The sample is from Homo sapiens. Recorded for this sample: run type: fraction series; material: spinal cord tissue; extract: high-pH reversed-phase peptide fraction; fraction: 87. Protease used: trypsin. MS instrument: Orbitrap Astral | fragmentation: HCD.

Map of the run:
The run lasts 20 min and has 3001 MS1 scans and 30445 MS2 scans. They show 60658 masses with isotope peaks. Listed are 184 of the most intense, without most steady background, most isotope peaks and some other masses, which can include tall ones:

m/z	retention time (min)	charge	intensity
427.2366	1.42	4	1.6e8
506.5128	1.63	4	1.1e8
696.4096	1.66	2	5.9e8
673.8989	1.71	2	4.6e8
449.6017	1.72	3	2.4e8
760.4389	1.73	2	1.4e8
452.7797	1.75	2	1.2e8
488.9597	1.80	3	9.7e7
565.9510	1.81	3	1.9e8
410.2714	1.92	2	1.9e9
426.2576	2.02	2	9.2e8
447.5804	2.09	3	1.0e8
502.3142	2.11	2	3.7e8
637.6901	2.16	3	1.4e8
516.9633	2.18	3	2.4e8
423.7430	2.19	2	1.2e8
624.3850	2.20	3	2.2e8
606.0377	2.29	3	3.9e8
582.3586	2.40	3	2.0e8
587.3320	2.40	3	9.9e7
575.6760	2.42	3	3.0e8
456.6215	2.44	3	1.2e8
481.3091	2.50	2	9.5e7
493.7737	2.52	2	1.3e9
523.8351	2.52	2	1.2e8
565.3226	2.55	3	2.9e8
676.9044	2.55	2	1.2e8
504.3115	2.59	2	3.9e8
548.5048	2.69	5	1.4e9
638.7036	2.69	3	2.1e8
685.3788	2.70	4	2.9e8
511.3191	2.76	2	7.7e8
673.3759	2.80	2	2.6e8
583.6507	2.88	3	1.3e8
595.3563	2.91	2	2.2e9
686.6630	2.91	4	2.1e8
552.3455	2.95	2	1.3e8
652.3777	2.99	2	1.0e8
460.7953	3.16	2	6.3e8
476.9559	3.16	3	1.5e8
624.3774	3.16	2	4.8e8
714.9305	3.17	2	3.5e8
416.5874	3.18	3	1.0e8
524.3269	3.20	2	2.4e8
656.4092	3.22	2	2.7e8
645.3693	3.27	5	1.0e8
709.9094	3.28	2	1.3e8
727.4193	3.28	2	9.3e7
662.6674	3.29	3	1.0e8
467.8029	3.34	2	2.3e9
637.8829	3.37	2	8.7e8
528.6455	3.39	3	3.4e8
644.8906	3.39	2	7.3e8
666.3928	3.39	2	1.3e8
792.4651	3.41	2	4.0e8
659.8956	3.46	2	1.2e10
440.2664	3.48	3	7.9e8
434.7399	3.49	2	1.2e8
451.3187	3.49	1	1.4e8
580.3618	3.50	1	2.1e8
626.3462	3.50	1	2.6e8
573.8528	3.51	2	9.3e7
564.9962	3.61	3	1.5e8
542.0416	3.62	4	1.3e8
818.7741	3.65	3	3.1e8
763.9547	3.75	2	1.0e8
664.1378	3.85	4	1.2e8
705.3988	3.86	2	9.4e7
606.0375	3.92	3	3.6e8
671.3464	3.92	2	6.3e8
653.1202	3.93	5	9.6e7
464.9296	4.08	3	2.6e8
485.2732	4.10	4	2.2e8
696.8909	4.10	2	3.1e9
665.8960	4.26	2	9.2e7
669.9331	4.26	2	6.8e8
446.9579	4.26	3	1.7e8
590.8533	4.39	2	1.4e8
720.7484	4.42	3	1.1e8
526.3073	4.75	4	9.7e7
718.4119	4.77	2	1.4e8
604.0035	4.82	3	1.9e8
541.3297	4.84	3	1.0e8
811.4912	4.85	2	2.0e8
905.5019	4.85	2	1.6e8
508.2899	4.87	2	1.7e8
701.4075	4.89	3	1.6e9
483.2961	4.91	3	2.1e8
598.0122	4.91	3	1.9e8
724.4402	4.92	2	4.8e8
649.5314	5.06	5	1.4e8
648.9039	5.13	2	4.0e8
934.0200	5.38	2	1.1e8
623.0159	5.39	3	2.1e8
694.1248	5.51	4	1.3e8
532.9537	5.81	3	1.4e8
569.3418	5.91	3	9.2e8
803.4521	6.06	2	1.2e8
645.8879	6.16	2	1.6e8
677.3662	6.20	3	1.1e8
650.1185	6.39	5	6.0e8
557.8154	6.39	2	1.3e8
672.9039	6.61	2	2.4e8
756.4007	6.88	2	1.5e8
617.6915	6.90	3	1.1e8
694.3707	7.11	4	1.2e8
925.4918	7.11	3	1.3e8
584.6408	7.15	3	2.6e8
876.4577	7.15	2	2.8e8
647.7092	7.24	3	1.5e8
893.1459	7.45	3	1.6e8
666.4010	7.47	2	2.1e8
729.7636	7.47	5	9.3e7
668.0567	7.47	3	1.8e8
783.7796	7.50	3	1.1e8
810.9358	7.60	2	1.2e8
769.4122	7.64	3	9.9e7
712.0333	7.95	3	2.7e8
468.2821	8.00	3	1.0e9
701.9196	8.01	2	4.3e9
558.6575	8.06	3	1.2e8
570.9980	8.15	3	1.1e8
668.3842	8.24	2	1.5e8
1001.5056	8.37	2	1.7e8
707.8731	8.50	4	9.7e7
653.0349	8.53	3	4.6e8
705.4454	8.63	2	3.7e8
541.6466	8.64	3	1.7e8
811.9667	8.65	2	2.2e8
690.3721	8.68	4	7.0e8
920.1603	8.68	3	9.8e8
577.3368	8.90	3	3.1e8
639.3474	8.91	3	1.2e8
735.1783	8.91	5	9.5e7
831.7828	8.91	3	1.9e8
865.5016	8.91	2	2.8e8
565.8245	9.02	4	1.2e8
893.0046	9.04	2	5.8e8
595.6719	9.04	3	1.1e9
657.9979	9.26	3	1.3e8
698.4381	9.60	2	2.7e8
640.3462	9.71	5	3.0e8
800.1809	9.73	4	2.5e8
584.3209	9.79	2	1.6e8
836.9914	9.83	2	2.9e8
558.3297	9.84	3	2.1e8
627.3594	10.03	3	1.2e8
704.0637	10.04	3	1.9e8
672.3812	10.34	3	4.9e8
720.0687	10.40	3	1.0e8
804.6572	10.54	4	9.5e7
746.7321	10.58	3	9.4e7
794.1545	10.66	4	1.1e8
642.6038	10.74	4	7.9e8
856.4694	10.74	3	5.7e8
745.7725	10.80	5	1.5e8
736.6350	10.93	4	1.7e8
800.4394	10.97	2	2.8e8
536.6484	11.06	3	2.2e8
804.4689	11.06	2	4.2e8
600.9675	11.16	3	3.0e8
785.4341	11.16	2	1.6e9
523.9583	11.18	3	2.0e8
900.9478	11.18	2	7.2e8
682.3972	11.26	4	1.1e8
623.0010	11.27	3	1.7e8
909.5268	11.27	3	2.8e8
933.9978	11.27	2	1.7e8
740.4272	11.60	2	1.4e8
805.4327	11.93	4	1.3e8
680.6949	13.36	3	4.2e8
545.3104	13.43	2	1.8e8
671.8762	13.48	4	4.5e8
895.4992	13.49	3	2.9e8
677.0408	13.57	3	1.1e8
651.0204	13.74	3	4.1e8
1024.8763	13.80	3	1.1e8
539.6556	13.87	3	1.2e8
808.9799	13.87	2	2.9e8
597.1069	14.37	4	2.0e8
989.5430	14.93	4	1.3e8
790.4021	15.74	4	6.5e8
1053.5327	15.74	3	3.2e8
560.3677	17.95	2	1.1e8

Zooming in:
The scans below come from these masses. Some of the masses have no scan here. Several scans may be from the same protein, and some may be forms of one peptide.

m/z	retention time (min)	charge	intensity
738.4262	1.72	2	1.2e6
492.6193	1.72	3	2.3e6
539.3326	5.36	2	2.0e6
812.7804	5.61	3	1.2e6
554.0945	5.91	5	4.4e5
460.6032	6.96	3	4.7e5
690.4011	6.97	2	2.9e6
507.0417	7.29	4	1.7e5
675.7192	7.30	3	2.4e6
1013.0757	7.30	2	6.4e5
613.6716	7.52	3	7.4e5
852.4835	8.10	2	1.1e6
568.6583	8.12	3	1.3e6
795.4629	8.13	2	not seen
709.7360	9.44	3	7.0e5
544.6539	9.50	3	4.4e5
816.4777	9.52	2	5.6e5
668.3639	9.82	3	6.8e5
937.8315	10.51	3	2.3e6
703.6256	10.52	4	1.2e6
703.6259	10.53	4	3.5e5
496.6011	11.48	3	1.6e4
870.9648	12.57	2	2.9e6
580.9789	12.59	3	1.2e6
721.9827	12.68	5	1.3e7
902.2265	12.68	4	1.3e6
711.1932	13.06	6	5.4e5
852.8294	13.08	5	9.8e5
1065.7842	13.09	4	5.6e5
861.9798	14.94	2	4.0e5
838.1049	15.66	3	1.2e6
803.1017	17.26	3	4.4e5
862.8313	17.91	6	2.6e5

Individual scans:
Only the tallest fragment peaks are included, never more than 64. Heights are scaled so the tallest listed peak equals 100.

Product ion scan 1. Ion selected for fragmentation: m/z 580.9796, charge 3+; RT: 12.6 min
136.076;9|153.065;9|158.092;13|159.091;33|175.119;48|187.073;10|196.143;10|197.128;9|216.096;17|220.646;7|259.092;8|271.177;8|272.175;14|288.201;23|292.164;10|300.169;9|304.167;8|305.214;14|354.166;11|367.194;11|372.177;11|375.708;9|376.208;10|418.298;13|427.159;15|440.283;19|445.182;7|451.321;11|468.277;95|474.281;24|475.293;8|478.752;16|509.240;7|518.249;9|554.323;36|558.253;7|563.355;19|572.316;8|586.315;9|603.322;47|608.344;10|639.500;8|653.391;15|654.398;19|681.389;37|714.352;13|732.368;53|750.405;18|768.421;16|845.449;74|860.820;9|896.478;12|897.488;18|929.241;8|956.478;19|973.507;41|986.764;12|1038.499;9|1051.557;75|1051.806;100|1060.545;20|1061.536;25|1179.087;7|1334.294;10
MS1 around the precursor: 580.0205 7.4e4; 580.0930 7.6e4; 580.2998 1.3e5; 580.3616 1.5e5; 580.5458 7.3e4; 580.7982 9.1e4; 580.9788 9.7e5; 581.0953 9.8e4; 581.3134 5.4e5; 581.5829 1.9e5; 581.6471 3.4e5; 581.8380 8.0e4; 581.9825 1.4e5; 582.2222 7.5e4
Top hit: [TMTpro]-YNVSQLEEWLR (almost certain)
Fragment ions:
mz,ion
136.08,Imm-Y
158.09,y1-NH3
159.09,Imm-W
175.12,y1
216.10,int(SQ)
259.09,int(EE)
271.18,y2-NH3
272.18,int(WL-CO)
288.20,y2
300.17,int(WL)
305.21,intact tag
354.17,int(LEE-H2O)
372.18,int(LEE)
440.28,a1
468.28,b1
474.28,y3
554.32,a2
558.25,int(LEEW)
603.32,y4
653.39,a3
681.39,b3
714.35,y5-H2O
732.37,y5
750.41,b4-H2O
768.42,b4
845.45,y6
896.48,b5
956.48,y7-NH3
973.51,y7
1060.55,y8

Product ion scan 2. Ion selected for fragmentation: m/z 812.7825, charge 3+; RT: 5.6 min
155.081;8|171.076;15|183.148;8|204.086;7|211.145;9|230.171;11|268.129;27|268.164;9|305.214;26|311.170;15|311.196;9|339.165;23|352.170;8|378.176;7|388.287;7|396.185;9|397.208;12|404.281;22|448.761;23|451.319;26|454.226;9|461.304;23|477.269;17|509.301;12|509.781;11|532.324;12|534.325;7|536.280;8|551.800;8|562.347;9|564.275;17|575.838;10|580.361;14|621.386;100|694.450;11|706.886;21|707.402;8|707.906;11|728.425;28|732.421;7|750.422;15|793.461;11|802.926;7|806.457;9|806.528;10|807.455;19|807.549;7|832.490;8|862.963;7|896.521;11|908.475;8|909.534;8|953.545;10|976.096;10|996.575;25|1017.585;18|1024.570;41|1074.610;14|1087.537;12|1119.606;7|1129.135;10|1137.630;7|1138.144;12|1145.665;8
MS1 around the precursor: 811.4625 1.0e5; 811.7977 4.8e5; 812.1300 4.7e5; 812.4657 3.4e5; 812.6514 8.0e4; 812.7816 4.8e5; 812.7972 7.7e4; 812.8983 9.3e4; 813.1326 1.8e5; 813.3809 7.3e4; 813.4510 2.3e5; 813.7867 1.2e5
Top hit: [TMTpro]-VGPP[Oxidation]GPAGAP[Oxidation]GPAGPLGEP[Oxidation]GK[TMTpro] (more likely than not)
Fragment ions:
mz,ion
155.08,int(GP)
171.08,int(P[Oxidation]G)
183.15,int(PL-CO)
211.15,int(PL)
268.13,int(GPP[Oxidation])
268.16,int(GPL)
305.21,intact tag
311.20,y3^2
339.17,int(P[Oxidation]GPA)
396.19,int(P[Oxidation]GPAG)
397.21,int(PLGE)
404.28,b1
451.32,y1
461.30,b2
509.30,y7^2
621.39,y3
706.89,y12^2
728.43,b5
732.42,y4-H2O
750.42,y4
807.46,y5
896.52,b7
953.55,b8
996.58,a9
1017.59,y7
1024.57,b9
1074.61,y8
1119.61,b10-H2O
1137.63,b10
1145.67,y9

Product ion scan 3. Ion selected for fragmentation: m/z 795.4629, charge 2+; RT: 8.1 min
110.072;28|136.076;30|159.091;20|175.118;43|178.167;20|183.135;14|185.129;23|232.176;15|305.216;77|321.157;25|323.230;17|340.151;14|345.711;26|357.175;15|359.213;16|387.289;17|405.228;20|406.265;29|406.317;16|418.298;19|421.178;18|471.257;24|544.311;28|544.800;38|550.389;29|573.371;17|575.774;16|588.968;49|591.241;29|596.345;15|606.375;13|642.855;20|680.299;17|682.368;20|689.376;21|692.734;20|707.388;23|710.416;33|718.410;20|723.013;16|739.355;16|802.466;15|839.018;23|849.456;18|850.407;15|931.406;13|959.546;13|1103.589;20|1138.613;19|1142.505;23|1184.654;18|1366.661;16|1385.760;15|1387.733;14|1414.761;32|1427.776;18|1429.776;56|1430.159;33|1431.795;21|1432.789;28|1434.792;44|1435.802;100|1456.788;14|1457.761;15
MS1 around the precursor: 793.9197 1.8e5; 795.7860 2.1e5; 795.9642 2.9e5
Top hit: [TMTpro]-TGPELSQLTALR (highly likely)
Fragment ions:
mz,ion
175.12,y1
305.22,intact tag
406.27,b1
573.37,y5
689.38,b4
802.47,b5
1184.65,y11

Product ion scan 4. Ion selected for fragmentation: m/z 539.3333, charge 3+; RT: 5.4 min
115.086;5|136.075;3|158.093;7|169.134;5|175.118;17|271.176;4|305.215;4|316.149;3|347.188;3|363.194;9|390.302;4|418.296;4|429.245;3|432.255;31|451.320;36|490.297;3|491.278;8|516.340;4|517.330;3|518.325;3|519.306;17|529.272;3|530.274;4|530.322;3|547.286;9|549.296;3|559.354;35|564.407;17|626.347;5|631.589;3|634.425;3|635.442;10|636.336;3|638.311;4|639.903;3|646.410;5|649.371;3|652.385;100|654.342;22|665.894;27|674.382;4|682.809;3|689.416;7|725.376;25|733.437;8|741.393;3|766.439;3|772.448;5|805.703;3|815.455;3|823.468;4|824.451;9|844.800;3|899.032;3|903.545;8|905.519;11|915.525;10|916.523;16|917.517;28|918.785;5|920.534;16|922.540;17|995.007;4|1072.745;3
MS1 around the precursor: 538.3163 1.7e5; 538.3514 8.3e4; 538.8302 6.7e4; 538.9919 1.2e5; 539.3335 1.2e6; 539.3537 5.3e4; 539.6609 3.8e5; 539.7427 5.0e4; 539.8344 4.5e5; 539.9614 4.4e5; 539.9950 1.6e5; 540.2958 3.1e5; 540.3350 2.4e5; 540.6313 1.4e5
Top hit: [TMTpro]-GEYAVRAIK[TMTpro] picked at isotope +1 (almost certain)
Fragment ions:
mz,ion
136.08,Imm-Y
305.22,intact tag
451.32,y1
491.28,b2
564.41,y2
626.35,a3
635.44,y3
636.34,b3-H2O
654.34,b3
725.38,b4
824.45,b5

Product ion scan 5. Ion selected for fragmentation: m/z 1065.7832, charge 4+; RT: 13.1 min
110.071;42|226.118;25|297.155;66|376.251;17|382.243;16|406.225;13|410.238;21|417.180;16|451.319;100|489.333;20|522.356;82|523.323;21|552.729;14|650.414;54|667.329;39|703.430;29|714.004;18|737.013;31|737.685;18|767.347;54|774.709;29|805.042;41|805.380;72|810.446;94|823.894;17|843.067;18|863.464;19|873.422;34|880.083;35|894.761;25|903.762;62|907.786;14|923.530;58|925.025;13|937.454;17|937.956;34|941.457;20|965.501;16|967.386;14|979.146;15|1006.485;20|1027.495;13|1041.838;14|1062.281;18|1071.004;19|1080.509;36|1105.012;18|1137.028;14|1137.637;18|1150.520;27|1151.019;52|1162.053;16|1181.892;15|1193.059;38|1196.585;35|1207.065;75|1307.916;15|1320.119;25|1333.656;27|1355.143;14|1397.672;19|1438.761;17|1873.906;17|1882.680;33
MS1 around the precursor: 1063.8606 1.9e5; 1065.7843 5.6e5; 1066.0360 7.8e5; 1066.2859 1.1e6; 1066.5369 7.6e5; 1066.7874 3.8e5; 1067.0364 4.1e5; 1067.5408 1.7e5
Top hit: [TMTpro]-AIVDC[Carbamidomethyl]GFEHPSEVQHEC[Carbamidomethyl]IPQAILGMDVLC[Carbamidomethyl]QAK[TMTpro] (almost certain)
Fragment ions:
mz,ion
110.07,Imm-H
226.12,int(PQ)
297.16,int(PQA)
376.25,b1
410.24,int(IPQA)
417.18,int(LGMD)
451.32,y1
489.33,b2
522.36,y2
523.32,int(PQAIL)
650.41,y3
667.33,b9^2
703.43,b4
714.00,b16^3
767.35,b17^3
805.04,b18^3
805.38,b18^3+i
810.45,y4
823.89,b12^2
863.46,b5
873.42,b13^2
880.08,b20^3
903.76,b21^3
923.53,y5
937.45,b14^2
937.96,b14^2+i
941.46,b22^3
979.15,b23^3
1041.84,b25^3
1137.64,y7
1150.52,b17^2
1151.02,b17^2+i
1196.59,b8
1207.07,b18^2
1333.66,b9
1355.14,b21^2
1438.76,y10
1873.91,b14

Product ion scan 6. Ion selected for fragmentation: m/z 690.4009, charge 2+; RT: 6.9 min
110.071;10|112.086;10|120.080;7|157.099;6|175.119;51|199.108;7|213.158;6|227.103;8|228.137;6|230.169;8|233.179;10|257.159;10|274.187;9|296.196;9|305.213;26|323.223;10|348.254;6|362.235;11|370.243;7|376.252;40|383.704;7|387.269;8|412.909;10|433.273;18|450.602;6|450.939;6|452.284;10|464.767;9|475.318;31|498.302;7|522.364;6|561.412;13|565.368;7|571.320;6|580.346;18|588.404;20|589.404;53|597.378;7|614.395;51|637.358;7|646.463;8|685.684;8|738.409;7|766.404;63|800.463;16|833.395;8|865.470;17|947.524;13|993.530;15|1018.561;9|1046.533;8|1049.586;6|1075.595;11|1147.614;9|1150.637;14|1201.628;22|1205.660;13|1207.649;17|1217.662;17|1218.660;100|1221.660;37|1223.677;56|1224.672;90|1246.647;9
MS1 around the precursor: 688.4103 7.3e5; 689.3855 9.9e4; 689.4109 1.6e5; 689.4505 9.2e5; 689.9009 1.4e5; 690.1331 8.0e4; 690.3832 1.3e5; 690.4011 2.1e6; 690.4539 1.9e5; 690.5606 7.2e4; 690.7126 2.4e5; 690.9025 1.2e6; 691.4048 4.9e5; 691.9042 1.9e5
Top hit: [TMTpro]-GAFGEVQLVR (almost certain)
Fragment ions:
mz,ion
112.09,Imm-R-NH3
120.08,Imm-F
175.12,y1
257.16,y2-NH3
274.19,y2
305.21,intact tag
362.24,b1
370.24,y3-NH3
387.27,y3
433.27,b2
498.30,y4-NH3
580.35,b3
597.38,y5-NH3
614.40,y5
637.36,b4
738.41,a5
766.40,b5
800.46,y7
865.47,b6
947.52,y8
993.53,b7
1018.56,y9

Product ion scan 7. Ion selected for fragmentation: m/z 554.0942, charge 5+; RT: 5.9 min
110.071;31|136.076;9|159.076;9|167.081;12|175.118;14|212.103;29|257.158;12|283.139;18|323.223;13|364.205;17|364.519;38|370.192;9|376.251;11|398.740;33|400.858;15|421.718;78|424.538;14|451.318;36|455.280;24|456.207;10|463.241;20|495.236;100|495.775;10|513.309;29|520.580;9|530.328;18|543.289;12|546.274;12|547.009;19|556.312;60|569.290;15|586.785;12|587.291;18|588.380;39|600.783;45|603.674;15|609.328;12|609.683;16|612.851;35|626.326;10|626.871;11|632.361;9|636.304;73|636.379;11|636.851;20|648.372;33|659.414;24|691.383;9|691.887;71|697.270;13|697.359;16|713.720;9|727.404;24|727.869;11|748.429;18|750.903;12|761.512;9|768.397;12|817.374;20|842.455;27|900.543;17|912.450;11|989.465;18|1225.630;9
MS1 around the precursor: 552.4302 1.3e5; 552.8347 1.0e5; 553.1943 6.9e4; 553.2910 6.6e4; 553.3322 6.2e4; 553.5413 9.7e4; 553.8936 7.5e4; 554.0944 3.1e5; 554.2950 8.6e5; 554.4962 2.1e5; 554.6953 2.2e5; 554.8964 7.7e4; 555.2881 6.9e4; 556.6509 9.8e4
Top hit: [TMTpro]-AHVDDM[Oxidation]PNALSALSDLHAHK[TMTpro] (almost certain)
Fragment ions:
mz,ion
110.07,Imm-H
159.08,int(SA)
212.10,int(PN)
257.16,b2^2
283.14,int(PNA)
364.21,b4^2
376.25,b1
398.74,y4^2
421.72,b5^2
451.32,y1
455.28,y5^2
495.24,b6^2
513.31,b2
556.31,y7^2
588.38,y2
600.78,b8^2
612.85,y8^2
636.30,b9^2
648.37,y9^2
659.41,y3
691.89,y10^2
727.40,b4
748.43,y11^2
989.47,b6

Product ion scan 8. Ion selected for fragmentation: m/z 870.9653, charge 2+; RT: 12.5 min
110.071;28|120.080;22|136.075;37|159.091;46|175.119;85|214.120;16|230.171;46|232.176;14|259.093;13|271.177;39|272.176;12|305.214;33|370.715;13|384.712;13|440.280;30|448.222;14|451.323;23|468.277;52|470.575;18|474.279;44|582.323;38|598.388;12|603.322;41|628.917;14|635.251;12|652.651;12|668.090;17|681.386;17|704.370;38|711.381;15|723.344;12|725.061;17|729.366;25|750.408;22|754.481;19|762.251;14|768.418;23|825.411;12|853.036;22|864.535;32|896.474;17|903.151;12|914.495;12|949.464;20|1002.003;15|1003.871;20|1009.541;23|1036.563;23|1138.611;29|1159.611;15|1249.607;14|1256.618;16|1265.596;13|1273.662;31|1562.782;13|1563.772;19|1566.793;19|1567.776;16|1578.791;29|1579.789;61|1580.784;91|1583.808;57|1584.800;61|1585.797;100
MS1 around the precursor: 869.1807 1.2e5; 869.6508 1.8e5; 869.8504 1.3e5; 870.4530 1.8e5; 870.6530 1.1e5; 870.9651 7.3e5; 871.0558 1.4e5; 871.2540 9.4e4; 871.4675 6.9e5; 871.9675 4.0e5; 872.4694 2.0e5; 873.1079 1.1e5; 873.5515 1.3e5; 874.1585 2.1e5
Same neutral mass as scan 1, in a different charge state and at about the same time. The peaks in common include scan 1's b1, b3, b4, b5, y1, y3 and y4.
Top hit: [TMTpro]-YNVSQLEEWLR (almost certain)
Fragment ions:
mz,ion
136.08,Imm-Y
159.09,Imm-W
175.12,y1
271.18,y2-NH3
305.21,intact tag
440.28,a1
468.28,b1
474.28,y3
582.32,b2
603.32,y4
681.39,b3
750.41,b4-H2O
768.42,b4
896.47,b5
1138.61,b7
1159.61,y9
1256.62,y10-NH3
1273.66,y10
1566.79,b10

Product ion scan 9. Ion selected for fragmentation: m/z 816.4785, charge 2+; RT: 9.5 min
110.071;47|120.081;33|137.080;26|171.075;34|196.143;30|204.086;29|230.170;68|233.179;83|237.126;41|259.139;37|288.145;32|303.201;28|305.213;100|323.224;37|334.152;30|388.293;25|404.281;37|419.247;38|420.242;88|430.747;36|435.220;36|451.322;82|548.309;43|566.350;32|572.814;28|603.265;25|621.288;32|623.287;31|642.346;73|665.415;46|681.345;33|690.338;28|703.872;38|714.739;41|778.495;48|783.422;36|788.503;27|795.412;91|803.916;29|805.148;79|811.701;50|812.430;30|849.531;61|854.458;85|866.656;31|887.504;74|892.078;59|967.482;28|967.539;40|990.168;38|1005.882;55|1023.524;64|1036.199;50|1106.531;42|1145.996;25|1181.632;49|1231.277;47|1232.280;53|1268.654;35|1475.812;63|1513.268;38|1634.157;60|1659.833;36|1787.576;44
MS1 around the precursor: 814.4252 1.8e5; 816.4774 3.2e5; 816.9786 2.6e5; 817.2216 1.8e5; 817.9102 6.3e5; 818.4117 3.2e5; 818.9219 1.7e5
Top hit: [TMTpro]-DSYLALVDK[TMTpro] (almost certain)
Fragment ions:
mz,ion
305.21,intact tag
420.24,b1
451.32,y1
566.35,y2
642.35,a3
665.42,y3
778.50,y4
783.42,b4
849.53,y5
854.46,b5
967.54,b6
1181.63,b8

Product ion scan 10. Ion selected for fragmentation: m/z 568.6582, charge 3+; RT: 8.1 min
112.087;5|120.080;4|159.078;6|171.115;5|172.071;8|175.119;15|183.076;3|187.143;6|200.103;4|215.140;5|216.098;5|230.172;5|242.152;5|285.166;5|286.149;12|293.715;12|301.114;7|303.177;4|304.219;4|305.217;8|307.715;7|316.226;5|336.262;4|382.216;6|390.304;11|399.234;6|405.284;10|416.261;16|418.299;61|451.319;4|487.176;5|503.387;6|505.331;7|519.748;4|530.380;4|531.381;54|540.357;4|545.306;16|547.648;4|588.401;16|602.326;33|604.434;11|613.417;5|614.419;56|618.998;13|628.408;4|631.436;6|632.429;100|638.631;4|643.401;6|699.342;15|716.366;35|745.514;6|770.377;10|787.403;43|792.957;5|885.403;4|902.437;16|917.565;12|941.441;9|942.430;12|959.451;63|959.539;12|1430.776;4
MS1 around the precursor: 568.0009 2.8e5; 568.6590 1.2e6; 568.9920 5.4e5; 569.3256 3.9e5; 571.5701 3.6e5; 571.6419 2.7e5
Top hit: [TMTpro]-LLTIGDANGEIQR (almost certain)
Fragment ions:
mz,ion
112.09,Imm-R-NH3
172.07,int(NG)
175.12,y1
187.14,int(LT-CO)
215.14,int(LT)
285.17,y2-H2O
286.15,y2-NH3
301.11,int(DAN)
303.18,y2
390.30,a1
399.23,y3-NH3
416.26,y3
418.30,b1
503.39,a2
531.38,b2
545.31,y4
602.33,y5
604.43,a3
614.42,b3-H2O
632.43,b3
699.34,y6-NH3
716.37,y6
745.51,b4
770.38,y7-NH3
787.40,y7
885.40,y8-NH3
902.44,y8
917.57,b6
941.44,y9-H2O
942.43,y9-NH3
959.45,y9

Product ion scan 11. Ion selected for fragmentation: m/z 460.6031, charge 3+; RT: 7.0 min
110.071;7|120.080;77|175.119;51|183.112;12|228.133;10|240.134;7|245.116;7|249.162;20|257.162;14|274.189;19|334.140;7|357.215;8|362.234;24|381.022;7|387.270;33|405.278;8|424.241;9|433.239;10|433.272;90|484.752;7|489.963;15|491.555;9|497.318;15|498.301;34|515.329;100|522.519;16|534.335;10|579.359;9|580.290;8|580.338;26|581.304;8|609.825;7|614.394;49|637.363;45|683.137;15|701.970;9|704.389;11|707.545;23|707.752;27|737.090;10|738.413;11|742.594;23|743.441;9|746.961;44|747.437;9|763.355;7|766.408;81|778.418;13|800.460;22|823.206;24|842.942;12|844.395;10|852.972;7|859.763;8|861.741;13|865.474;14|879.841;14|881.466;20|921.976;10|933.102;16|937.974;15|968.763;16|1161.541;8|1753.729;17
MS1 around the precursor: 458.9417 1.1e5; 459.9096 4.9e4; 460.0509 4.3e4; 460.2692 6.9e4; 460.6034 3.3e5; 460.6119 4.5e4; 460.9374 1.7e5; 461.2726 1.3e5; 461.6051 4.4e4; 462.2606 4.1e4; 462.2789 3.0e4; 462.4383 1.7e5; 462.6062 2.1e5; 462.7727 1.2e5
Same neutral mass as scan 6, at another charge and at about the same time. Recurring here: scan 6's b4, b5, b6, y1, y2, y3, y5 and y7.
Top hit: [TMTpro]-GAFGEVQLVR (almost certain)
Fragment ions:
mz,ion
120.08,Imm-F
175.12,y1
228.13,int(VQ)
257.16,y2-NH3
274.19,y2
334.14,int(FGE)
362.23,b1
387.27,y3
405.28,a2
433.27,b2
497.32,y4-H2O
498.30,y4-NH3
515.33,y4
580.34,b3
614.39,y5
637.36,b4
738.41,a5
743.44,y6
766.41,b5
800.46,y7
865.47,b6

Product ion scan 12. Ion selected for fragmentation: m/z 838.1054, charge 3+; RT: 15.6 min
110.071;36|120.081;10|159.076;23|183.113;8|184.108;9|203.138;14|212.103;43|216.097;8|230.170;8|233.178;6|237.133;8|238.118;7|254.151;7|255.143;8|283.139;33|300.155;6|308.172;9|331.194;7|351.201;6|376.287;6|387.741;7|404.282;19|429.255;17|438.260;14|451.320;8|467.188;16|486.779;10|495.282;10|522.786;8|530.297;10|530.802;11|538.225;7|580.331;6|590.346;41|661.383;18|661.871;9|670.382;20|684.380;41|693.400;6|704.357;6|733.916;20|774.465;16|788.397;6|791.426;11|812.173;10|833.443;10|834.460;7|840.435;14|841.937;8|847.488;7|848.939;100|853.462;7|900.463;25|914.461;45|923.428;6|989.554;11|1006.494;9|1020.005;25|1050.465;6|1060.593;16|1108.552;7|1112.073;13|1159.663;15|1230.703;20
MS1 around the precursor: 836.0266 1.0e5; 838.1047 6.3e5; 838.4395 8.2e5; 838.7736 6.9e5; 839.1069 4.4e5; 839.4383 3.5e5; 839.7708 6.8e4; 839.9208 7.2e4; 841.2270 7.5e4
Top hit: [TMTpro]-VADALTNAVAHVDDMPNALSAL (almost certain)
Fragment ions:
mz,ion
110.07,Imm-H
159.08,int(SA)
184.11,int(PN-CO)
203.14,y2
212.10,int(PN)
216.10,int(TN)
237.13,int(HV)
283.14,int(PNA)
300.16,int(DAL)
308.17,int(VAH)
376.29,a1
404.28,b1
467.19,int(HVDD)
590.35,b3
661.38,b4
684.38,b11^2
733.92,b12^2
774.47,b5
791.43,b13^2
840.44,b14-NH3^2
848.94,b14^2
914.46,b15^2
989.55,b7
1020.01,b17^2
1060.59,b8
1112.07,b19^2
1159.66,b9
1230.70,b10

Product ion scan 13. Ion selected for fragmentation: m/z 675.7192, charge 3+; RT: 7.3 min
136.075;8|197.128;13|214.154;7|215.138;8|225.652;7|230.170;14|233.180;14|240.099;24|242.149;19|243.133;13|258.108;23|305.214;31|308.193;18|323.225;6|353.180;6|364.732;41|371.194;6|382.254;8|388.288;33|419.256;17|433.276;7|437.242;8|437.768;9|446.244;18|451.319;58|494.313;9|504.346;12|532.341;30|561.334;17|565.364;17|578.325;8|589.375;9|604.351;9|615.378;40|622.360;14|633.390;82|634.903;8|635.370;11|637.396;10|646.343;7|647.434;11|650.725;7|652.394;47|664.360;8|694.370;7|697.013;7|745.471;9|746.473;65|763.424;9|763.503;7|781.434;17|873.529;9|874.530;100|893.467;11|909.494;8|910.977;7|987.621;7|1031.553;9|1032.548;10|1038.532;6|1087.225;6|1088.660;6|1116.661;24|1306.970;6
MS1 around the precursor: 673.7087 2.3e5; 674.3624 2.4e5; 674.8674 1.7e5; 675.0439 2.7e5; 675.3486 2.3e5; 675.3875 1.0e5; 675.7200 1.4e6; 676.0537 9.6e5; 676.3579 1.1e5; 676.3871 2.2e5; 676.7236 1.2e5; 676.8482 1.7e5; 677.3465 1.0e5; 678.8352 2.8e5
Top hit: [TMTpro]-NLTLQLEQESNK[TMTpro] (almost certain)
Fragment ions:
mz,ion
197.13,int(LT-H2O)
214.15,int(LQ-CO)
215.14,int(LT)
240.10,int(EQ-H2O)
242.15,int(LQ)
243.13,int(LE)
258.11,int(EQ)
305.21,intact tag
353.18,int(QLE-H2O)
371.19,int(QLE)
419.26,b1
446.24,y5-H2O^2
451.32,y1
504.35,a2
532.34,b2
565.36,y2
615.38,b3-H2O
633.39,b3
635.37,y3-NH3
652.39,y3
746.47,b4
763.42,y4-H2O
781.43,y4
874.53,b5
909.49,y5
987.62,b6
1038.53,y6
1088.66,a7
1116.66,b7

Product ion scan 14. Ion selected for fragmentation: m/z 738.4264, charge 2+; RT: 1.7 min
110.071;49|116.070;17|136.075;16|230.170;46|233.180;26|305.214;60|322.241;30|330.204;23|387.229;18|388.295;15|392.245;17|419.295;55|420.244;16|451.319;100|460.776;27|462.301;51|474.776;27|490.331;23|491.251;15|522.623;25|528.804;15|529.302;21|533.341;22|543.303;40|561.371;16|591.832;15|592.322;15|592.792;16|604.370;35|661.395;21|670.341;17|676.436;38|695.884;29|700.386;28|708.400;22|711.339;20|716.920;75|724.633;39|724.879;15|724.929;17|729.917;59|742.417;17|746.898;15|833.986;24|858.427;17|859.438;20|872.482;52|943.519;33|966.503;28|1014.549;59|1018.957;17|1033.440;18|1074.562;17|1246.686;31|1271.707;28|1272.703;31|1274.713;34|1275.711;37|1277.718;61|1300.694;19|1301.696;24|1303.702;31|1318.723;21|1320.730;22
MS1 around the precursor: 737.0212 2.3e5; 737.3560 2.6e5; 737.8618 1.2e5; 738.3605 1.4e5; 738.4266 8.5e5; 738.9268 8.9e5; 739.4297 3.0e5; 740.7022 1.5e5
Top hit: [TMTpro]-R[Deamidated]AAGGGSYK[TMTpro] (highly likely)
Fragment ions:
mz,ion
136.08,Imm-Y
305.21,intact tag
451.32,y1
462.30,b1
533.34,b2
604.37,b3
661.40,b4
729.92,parent-NH3^2
872.48,y6
943.52,y7
1014.55,y8

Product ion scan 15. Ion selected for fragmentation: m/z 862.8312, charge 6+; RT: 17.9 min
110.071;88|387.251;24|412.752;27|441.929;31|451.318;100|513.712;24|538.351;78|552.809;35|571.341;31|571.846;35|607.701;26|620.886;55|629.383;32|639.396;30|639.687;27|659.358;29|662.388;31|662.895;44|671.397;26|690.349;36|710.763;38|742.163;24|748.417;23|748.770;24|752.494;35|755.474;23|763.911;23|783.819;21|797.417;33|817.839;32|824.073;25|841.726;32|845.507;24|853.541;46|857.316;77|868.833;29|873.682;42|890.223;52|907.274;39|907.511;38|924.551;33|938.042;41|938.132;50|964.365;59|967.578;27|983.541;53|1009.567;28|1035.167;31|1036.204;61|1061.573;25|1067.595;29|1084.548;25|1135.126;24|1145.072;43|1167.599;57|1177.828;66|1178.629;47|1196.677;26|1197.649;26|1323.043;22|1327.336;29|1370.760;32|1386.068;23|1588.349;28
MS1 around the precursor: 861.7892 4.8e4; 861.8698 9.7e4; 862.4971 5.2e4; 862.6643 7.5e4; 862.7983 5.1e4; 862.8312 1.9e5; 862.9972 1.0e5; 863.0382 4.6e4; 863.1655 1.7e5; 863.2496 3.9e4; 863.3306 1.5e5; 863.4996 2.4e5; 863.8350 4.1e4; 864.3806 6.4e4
Top hit: [TMTpro]-LLSHC[Carbamidomethyl]LLVTLAAHLPAEFTPAVHASLDK[TMTpro]FLASVSTVLTSK[TMTpro] picked at isotope +1 (highly likely)
Fragment ions:
mz,ion
110.07,Imm-H
451.32,y1
538.35,y2
571.34,b7^2
571.85,b7^2+i
620.89,b8^2
639.40,y3
662.39,b9-H2O^2
662.90,b9-H2O^2+i
671.40,b9^2
752.49,y4
755.47,b4
1061.57,b27^3
1196.68,b19^2

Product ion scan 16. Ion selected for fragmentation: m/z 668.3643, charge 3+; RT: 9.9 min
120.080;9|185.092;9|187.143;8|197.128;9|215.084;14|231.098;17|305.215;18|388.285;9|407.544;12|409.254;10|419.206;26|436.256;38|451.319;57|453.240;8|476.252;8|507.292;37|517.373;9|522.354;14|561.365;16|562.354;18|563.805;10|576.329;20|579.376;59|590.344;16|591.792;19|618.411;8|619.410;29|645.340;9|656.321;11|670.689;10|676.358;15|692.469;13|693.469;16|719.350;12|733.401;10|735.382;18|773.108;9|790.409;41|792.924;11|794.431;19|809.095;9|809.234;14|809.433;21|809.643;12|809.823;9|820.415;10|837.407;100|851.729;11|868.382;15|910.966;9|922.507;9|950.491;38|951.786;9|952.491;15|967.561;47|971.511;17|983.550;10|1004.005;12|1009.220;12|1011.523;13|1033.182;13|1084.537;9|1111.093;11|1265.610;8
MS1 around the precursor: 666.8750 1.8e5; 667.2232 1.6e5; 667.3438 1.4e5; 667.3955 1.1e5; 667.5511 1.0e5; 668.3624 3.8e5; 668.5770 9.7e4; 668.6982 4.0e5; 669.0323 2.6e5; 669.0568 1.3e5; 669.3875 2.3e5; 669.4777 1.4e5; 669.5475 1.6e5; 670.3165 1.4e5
Top hit: [TMTpro]-MATNDLMTELQK[TMTpro] (almost certain)
Fragment ions:
mz,ion
305.22,intact tag
436.26,b1
451.32,y1
507.29,b2
561.37,y2-H2O
562.35,y2-NH3
579.38,y2
692.47,y3
837.41,b5
950.49,b6

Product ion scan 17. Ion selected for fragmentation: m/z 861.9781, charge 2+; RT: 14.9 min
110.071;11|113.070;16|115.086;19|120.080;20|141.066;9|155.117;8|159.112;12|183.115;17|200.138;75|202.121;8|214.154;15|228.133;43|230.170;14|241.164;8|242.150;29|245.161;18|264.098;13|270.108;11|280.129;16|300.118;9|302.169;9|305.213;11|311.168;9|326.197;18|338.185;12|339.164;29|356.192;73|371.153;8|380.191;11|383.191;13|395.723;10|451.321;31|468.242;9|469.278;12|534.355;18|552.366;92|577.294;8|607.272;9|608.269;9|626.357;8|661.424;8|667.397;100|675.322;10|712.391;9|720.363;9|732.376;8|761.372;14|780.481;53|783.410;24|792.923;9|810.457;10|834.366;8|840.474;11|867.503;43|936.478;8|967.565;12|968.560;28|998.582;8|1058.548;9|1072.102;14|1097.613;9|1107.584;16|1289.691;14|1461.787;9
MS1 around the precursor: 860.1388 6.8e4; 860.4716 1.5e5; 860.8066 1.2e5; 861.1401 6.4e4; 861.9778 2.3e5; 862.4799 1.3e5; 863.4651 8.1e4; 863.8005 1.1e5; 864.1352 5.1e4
Top hit: none found

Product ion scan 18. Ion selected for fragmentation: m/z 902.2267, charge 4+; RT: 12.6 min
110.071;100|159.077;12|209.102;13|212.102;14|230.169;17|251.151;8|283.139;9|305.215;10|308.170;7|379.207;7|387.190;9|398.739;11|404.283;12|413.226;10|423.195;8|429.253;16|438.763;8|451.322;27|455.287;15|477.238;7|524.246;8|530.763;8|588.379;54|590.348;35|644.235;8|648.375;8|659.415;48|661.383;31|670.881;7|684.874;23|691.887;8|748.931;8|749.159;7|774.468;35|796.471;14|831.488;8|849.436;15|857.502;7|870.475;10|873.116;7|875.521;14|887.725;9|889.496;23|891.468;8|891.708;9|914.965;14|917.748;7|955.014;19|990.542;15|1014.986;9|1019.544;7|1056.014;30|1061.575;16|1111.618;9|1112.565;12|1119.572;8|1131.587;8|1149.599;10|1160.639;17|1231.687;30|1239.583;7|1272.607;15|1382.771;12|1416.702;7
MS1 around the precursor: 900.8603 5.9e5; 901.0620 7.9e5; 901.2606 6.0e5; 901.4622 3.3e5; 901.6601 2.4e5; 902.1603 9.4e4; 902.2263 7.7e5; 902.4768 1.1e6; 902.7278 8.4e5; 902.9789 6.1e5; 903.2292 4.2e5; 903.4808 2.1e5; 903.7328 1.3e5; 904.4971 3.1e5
Against scan 12, the neutral mass is about 1093.58 Da heavier. The peaks in common include that scan's b1, b3, b4 and b5.
Top hit: [TMTpro]-VADALTN[Deamidated]AVAHVDDMPNALSALSDLHAHK[TMTpro] (almost certain)
Fragment ions:
mz,ion
110.07,Imm-H
159.08,int(SA)
209.10,int(AH)
212.10,int(PN)
251.15,int(LH)
283.14,int(PNA)
305.22,intact tag
308.17,int(VAH)
379.21,int(AVAH)
387.19,int(TN[Deamidated]AV)
398.74,y4^2
404.28,b1
423.20,int(AHVD)
451.32,y1
455.29,y5^2
588.38,y2
590.35,b3
648.38,y9^2
659.42,y3
661.38,b4
684.87,b11^2
691.89,y10^2
774.47,b5
796.47,y4
849.44,b14^2
857.50,b6-H2O
875.52,b6
889.50,y14^2
914.97,b15^2
955.01,y15^2
990.54,b7
1056.01,b18^2
1061.58,b8
1111.62,y7
1112.57,b19^2
1119.57,y18^2
1160.64,b9
1231.69,b10
1382.77,y10
1416.70,y24^2

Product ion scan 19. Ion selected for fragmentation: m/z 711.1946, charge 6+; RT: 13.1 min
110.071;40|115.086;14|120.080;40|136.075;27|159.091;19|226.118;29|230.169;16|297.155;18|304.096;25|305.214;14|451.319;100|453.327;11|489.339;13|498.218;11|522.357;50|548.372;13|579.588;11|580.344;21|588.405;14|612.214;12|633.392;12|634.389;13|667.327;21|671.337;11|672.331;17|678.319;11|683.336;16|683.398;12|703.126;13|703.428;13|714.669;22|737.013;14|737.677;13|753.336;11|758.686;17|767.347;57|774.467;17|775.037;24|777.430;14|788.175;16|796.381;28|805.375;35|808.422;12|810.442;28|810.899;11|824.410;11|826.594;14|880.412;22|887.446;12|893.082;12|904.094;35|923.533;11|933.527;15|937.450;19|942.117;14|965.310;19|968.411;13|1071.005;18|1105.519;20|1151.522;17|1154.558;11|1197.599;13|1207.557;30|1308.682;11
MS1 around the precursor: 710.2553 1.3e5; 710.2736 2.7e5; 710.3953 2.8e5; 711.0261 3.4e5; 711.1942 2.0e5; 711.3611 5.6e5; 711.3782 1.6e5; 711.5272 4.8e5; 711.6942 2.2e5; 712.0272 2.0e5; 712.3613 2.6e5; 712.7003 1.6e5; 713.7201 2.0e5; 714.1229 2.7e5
Top hit: [TMTpro]-AIVDC[Carbamidomethyl]GFEHPSEVQHEC[Carbamidomethyl]IPQAILGMDVLC[Carbamidomethyl]QAK[TMTpro] picked at isotope +2 (highly likely)
Fragment ions:
mz,ion
110.07,Imm-H
120.08,Imm-F
297.16,int(PQA)
304.10,int(GMD)
305.21,intact tag
451.32,y1
489.34,b2
522.36,y2
580.34,int(PQAILG)
588.41,b3
633.39,y3-NH3
667.33,b9^2
678.32,int(PSEVQH)
703.43,b4
767.35,b17^3
810.44,y4
923.53,y5
937.45,b14^2
1308.68,y9-NH3

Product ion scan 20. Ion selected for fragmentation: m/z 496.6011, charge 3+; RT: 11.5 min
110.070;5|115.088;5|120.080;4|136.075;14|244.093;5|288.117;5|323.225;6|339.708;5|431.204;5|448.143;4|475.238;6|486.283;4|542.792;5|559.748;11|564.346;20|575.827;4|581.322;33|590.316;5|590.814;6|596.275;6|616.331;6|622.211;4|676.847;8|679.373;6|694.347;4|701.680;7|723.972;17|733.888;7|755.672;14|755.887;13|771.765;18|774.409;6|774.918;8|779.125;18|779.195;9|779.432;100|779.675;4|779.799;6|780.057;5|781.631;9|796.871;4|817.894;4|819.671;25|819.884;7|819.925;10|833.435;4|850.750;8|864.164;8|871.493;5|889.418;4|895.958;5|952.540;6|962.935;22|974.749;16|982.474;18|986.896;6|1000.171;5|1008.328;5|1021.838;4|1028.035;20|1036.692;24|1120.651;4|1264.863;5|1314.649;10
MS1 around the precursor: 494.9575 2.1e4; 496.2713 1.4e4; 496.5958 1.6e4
Top hit: [TMTpro]-EFPMDLYIR (highly likely)
Fragment ions:
mz,ion
120.08,Imm-F
136.08,Imm-Y
564.35,y4
581.32,b2
679.37,y5

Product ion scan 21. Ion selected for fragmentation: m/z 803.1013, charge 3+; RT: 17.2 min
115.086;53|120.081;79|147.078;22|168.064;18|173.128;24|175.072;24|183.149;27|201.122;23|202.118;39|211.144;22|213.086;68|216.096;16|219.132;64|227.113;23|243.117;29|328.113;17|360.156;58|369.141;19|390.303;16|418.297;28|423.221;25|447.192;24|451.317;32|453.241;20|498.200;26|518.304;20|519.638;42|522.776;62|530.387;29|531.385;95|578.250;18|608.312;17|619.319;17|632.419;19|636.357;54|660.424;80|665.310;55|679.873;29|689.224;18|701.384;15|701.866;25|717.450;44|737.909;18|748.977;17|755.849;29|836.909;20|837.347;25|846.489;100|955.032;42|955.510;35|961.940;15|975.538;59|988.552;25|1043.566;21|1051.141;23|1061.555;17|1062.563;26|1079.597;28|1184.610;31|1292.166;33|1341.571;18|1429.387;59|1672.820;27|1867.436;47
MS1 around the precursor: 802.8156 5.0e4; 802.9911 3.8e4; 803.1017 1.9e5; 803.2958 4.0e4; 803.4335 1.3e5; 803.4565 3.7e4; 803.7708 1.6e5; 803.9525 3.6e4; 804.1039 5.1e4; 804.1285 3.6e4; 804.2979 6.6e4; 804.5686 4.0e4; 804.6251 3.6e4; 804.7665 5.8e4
Top hit: none found

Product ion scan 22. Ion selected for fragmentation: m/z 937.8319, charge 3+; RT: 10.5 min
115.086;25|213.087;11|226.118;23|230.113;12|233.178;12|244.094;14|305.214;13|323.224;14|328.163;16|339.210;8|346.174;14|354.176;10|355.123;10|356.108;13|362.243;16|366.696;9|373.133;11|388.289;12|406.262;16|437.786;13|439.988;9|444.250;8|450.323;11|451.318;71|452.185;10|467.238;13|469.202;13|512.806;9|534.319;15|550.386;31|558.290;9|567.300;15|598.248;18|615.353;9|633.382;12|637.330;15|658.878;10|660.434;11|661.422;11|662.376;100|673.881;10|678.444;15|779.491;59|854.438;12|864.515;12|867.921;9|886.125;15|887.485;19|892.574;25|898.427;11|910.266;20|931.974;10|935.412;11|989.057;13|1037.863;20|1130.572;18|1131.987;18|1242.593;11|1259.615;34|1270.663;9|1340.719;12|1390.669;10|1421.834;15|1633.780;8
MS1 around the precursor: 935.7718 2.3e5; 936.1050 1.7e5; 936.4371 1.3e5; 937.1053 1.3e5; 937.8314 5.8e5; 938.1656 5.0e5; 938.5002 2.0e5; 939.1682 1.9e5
Top hit: [TMTpro]-TQQPQQDEMPSPTFLTQVK[TMTpro] (almost certain)
Fragment ions:
mz,ion
226.12,int(QP)
230.11,int(TQ)
244.09,int(QD)
305.21,intact tag
328.16,int(PTF-H2O)
346.17,int(PTF)
354.18,int(QQP)
355.12,int(QDE-H2O)
373.13,int(QDE)
406.26,b1
437.79,y5-H2O^2
451.32,y1
469.20,int(PQQD)
534.32,b2
550.39,y2
598.25,int(PQQDE)
660.43,y3-H2O
661.42,y3-NH3
662.38,b3
678.44,y3
779.49,y4
887.49,b5
892.57,y5
1130.57,b7
1242.59,b8-NH3
1259.62,b8
1421.83,y10

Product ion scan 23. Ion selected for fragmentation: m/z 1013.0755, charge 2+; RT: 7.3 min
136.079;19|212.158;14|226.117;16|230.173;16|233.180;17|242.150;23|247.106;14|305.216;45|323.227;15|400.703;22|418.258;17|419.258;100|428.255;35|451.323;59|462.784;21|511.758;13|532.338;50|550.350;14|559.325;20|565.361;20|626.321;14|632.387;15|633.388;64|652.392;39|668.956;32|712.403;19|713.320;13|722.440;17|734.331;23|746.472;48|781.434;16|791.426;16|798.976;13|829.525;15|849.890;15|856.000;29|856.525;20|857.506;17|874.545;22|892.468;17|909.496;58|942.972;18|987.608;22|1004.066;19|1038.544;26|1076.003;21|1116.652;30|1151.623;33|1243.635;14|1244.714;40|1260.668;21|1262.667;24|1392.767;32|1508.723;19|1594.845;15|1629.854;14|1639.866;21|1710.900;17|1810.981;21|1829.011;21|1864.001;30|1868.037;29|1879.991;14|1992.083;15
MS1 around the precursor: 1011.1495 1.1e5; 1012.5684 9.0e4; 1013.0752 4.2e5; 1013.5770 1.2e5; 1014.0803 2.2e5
Same neutral mass as scan 13, in a different charge state and at about the same time. Shared peaks include that scan's b6, b7, y1, y2, y3, y4, y5 and y6.
Top hit: [TMTpro]-NLTLQLEQESNK[TMTpro] (almost certain)
Fragment ions:
mz,ion
242.15,int(LQ)
305.22,intact tag
419.26,b1
451.32,y1
532.34,b2
565.36,y2
633.39,b3
652.39,y3
746.47,b4
781.43,y4
856.53,b5-H2O
857.51,b5-NH3
874.55,b5
892.47,y5-NH3
909.50,y5
987.61,b6
1004.07,parent-H2O^2
1038.54,y6
1116.65,b7
1151.62,y7
1244.71,b8
1262.67,y8-NH3
1392.77,y9

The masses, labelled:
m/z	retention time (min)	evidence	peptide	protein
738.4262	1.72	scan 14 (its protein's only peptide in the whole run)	[TMTpro]-R[Deamidated]AAGGGSYK[TMTpro]	DDX1 (rests on one peptide)
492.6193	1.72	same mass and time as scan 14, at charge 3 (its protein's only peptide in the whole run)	[TMTpro]-R[Deamidated]AAGGGSYK[TMTpro]	DDX1 (rests on one peptide)
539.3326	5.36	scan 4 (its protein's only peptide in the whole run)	[TMTpro]-GEYAVRAIK[TMTpro] picked at isotope +1	DDX1 (rests on one peptide)
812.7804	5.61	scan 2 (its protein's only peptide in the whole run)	[TMTpro]-VGPP[Oxidation]GPAGAP[Oxidation]GPAGPLGEP[Oxidation]GK[TMTpro] (uncertain)	COL5A2, if the peptide is right (rests on one peptide)
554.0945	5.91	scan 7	[TMTpro]-AHVDDM[Oxidation]PNALSALSDLHAHK[TMTpro]	HBA1 (or a close relative)
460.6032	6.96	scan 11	[TMTpro]-GAFGEVQLVR	ROCK1 (or a close relative)
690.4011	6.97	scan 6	[TMTpro]-GAFGEVQLVR	ROCK1 (or a close relative)
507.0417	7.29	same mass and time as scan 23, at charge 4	[TMTpro]-NLTLQLEQESNK[TMTpro]	ROCK1
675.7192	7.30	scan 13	[TMTpro]-NLTLQLEQESNK[TMTpro]	ROCK1
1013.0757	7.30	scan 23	[TMTpro]-NLTLQLEQESNK[TMTpro]	ROCK1
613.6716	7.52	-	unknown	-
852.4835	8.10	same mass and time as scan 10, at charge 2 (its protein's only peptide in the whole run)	[TMTpro]-LLTIGDANGEIQR	CARM1 (rests on one peptide)
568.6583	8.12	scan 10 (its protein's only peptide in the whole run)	[TMTpro]-LLTIGDANGEIQR	CARM1 (rests on one peptide)
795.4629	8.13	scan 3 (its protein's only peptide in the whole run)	[TMTpro]-TGPELSQLTALR	LMTK2 (rests on one peptide)
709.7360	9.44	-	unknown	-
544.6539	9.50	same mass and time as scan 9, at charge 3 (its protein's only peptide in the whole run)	[TMTpro]-DSYLALVDK[TMTpro]	ALS2 (rests on one peptide)
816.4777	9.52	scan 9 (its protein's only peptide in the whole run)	[TMTpro]-DSYLALVDK[TMTpro]	ALS2 (rests on one peptide)
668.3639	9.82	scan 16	[TMTpro]-MATNDLMTELQK[TMTpro]	CAND1
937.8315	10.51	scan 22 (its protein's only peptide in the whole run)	[TMTpro]-TQQPQQDEMPSPTFLTQVK[TMTpro]	APOC2 (rests on one peptide)
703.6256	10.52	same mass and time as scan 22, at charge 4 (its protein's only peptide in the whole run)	[TMTpro]-TQQPQQDEMPSPTFLTQVK[TMTpro]	APOC2 (rests on one peptide)
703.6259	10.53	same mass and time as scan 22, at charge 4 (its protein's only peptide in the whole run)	[TMTpro]-TQQPQQDEMPSPTFLTQVK[TMTpro]	APOC2 (rests on one peptide)
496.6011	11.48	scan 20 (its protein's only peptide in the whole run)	[TMTpro]-EFPMDLYIR	ARMH3 (rests on one peptide)
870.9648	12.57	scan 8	[TMTpro]-YNVSQLEEWLR	MYO5A
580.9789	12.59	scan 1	[TMTpro]-YNVSQLEEWLR	MYO5A
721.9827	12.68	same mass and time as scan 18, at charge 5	[TMTpro]-VADALTN[Deamidated]AVAHVDDMPNALSALSDLHAHK[TMTpro]	HBA1 (or a close relative)
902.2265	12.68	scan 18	[TMTpro]-VADALTN[Deamidated]AVAHVDDMPNALSALSDLHAHK[TMTpro]	HBA1 (or a close relative)
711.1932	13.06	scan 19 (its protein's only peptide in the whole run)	[TMTpro]-AIVDC[Carbamidomethyl]GFEHPSEVQHEC[Carbamidomethyl]IPQAILGMDVLC[Carbamidomethyl]QAK[TMTpro] picked at isotope +2	DDX39A (or a close relative) (rests on one peptide)
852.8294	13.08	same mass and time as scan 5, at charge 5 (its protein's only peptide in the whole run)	[TMTpro]-AIVDC[Carbamidomethyl]GFEHPSEVQHEC[Carbamidomethyl]IPQAILGMDVLC[Carbamidomethyl]QAK[TMTpro]	DDX39A (or a close relative) (rests on one peptide)
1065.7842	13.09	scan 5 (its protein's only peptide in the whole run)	[TMTpro]-AIVDC[Carbamidomethyl]GFEHPSEVQHEC[Carbamidomethyl]IPQAILGMDVLC[Carbamidomethyl]QAK[TMTpro]	DDX39A (or a close relative) (rests on one peptide)
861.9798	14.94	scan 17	unknown	-
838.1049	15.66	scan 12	[TMTpro]-VADALTNAVAHVDDMPNALSAL	HBA1 (or a close relative)
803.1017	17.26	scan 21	unknown	-
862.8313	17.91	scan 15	[TMTpro]-LLSHC[Carbamidomethyl]LLVTLAAHLPAEFTPAVHASLDK[TMTpro]FLASVSTVLTSK[TMTpro] picked at isotope +1	HBA1 (or a close relative)

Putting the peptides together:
- Scans 4 and 14: 2 peptides of ATP-dependent RNA helicase DDX1 (DDX1, Q92499). These scans cover residues 494-502 and 694-702 of its 740 residues.
- Scans 6, 11, 13 and 23: 2 peptides of Rho-associated protein kinase 1 (ROCK1, Q13464). These scans cover residues 85-94 and 771-782 of its 1354 residues. 1 of the peptides could also come from a close relative.
- Scans 7, 12, 15 and 18: 4 peptides of Hemoglobin subunit alpha (HBA1, P69905). These scans cover residues 63-91 and 101-140 of its 142 residues.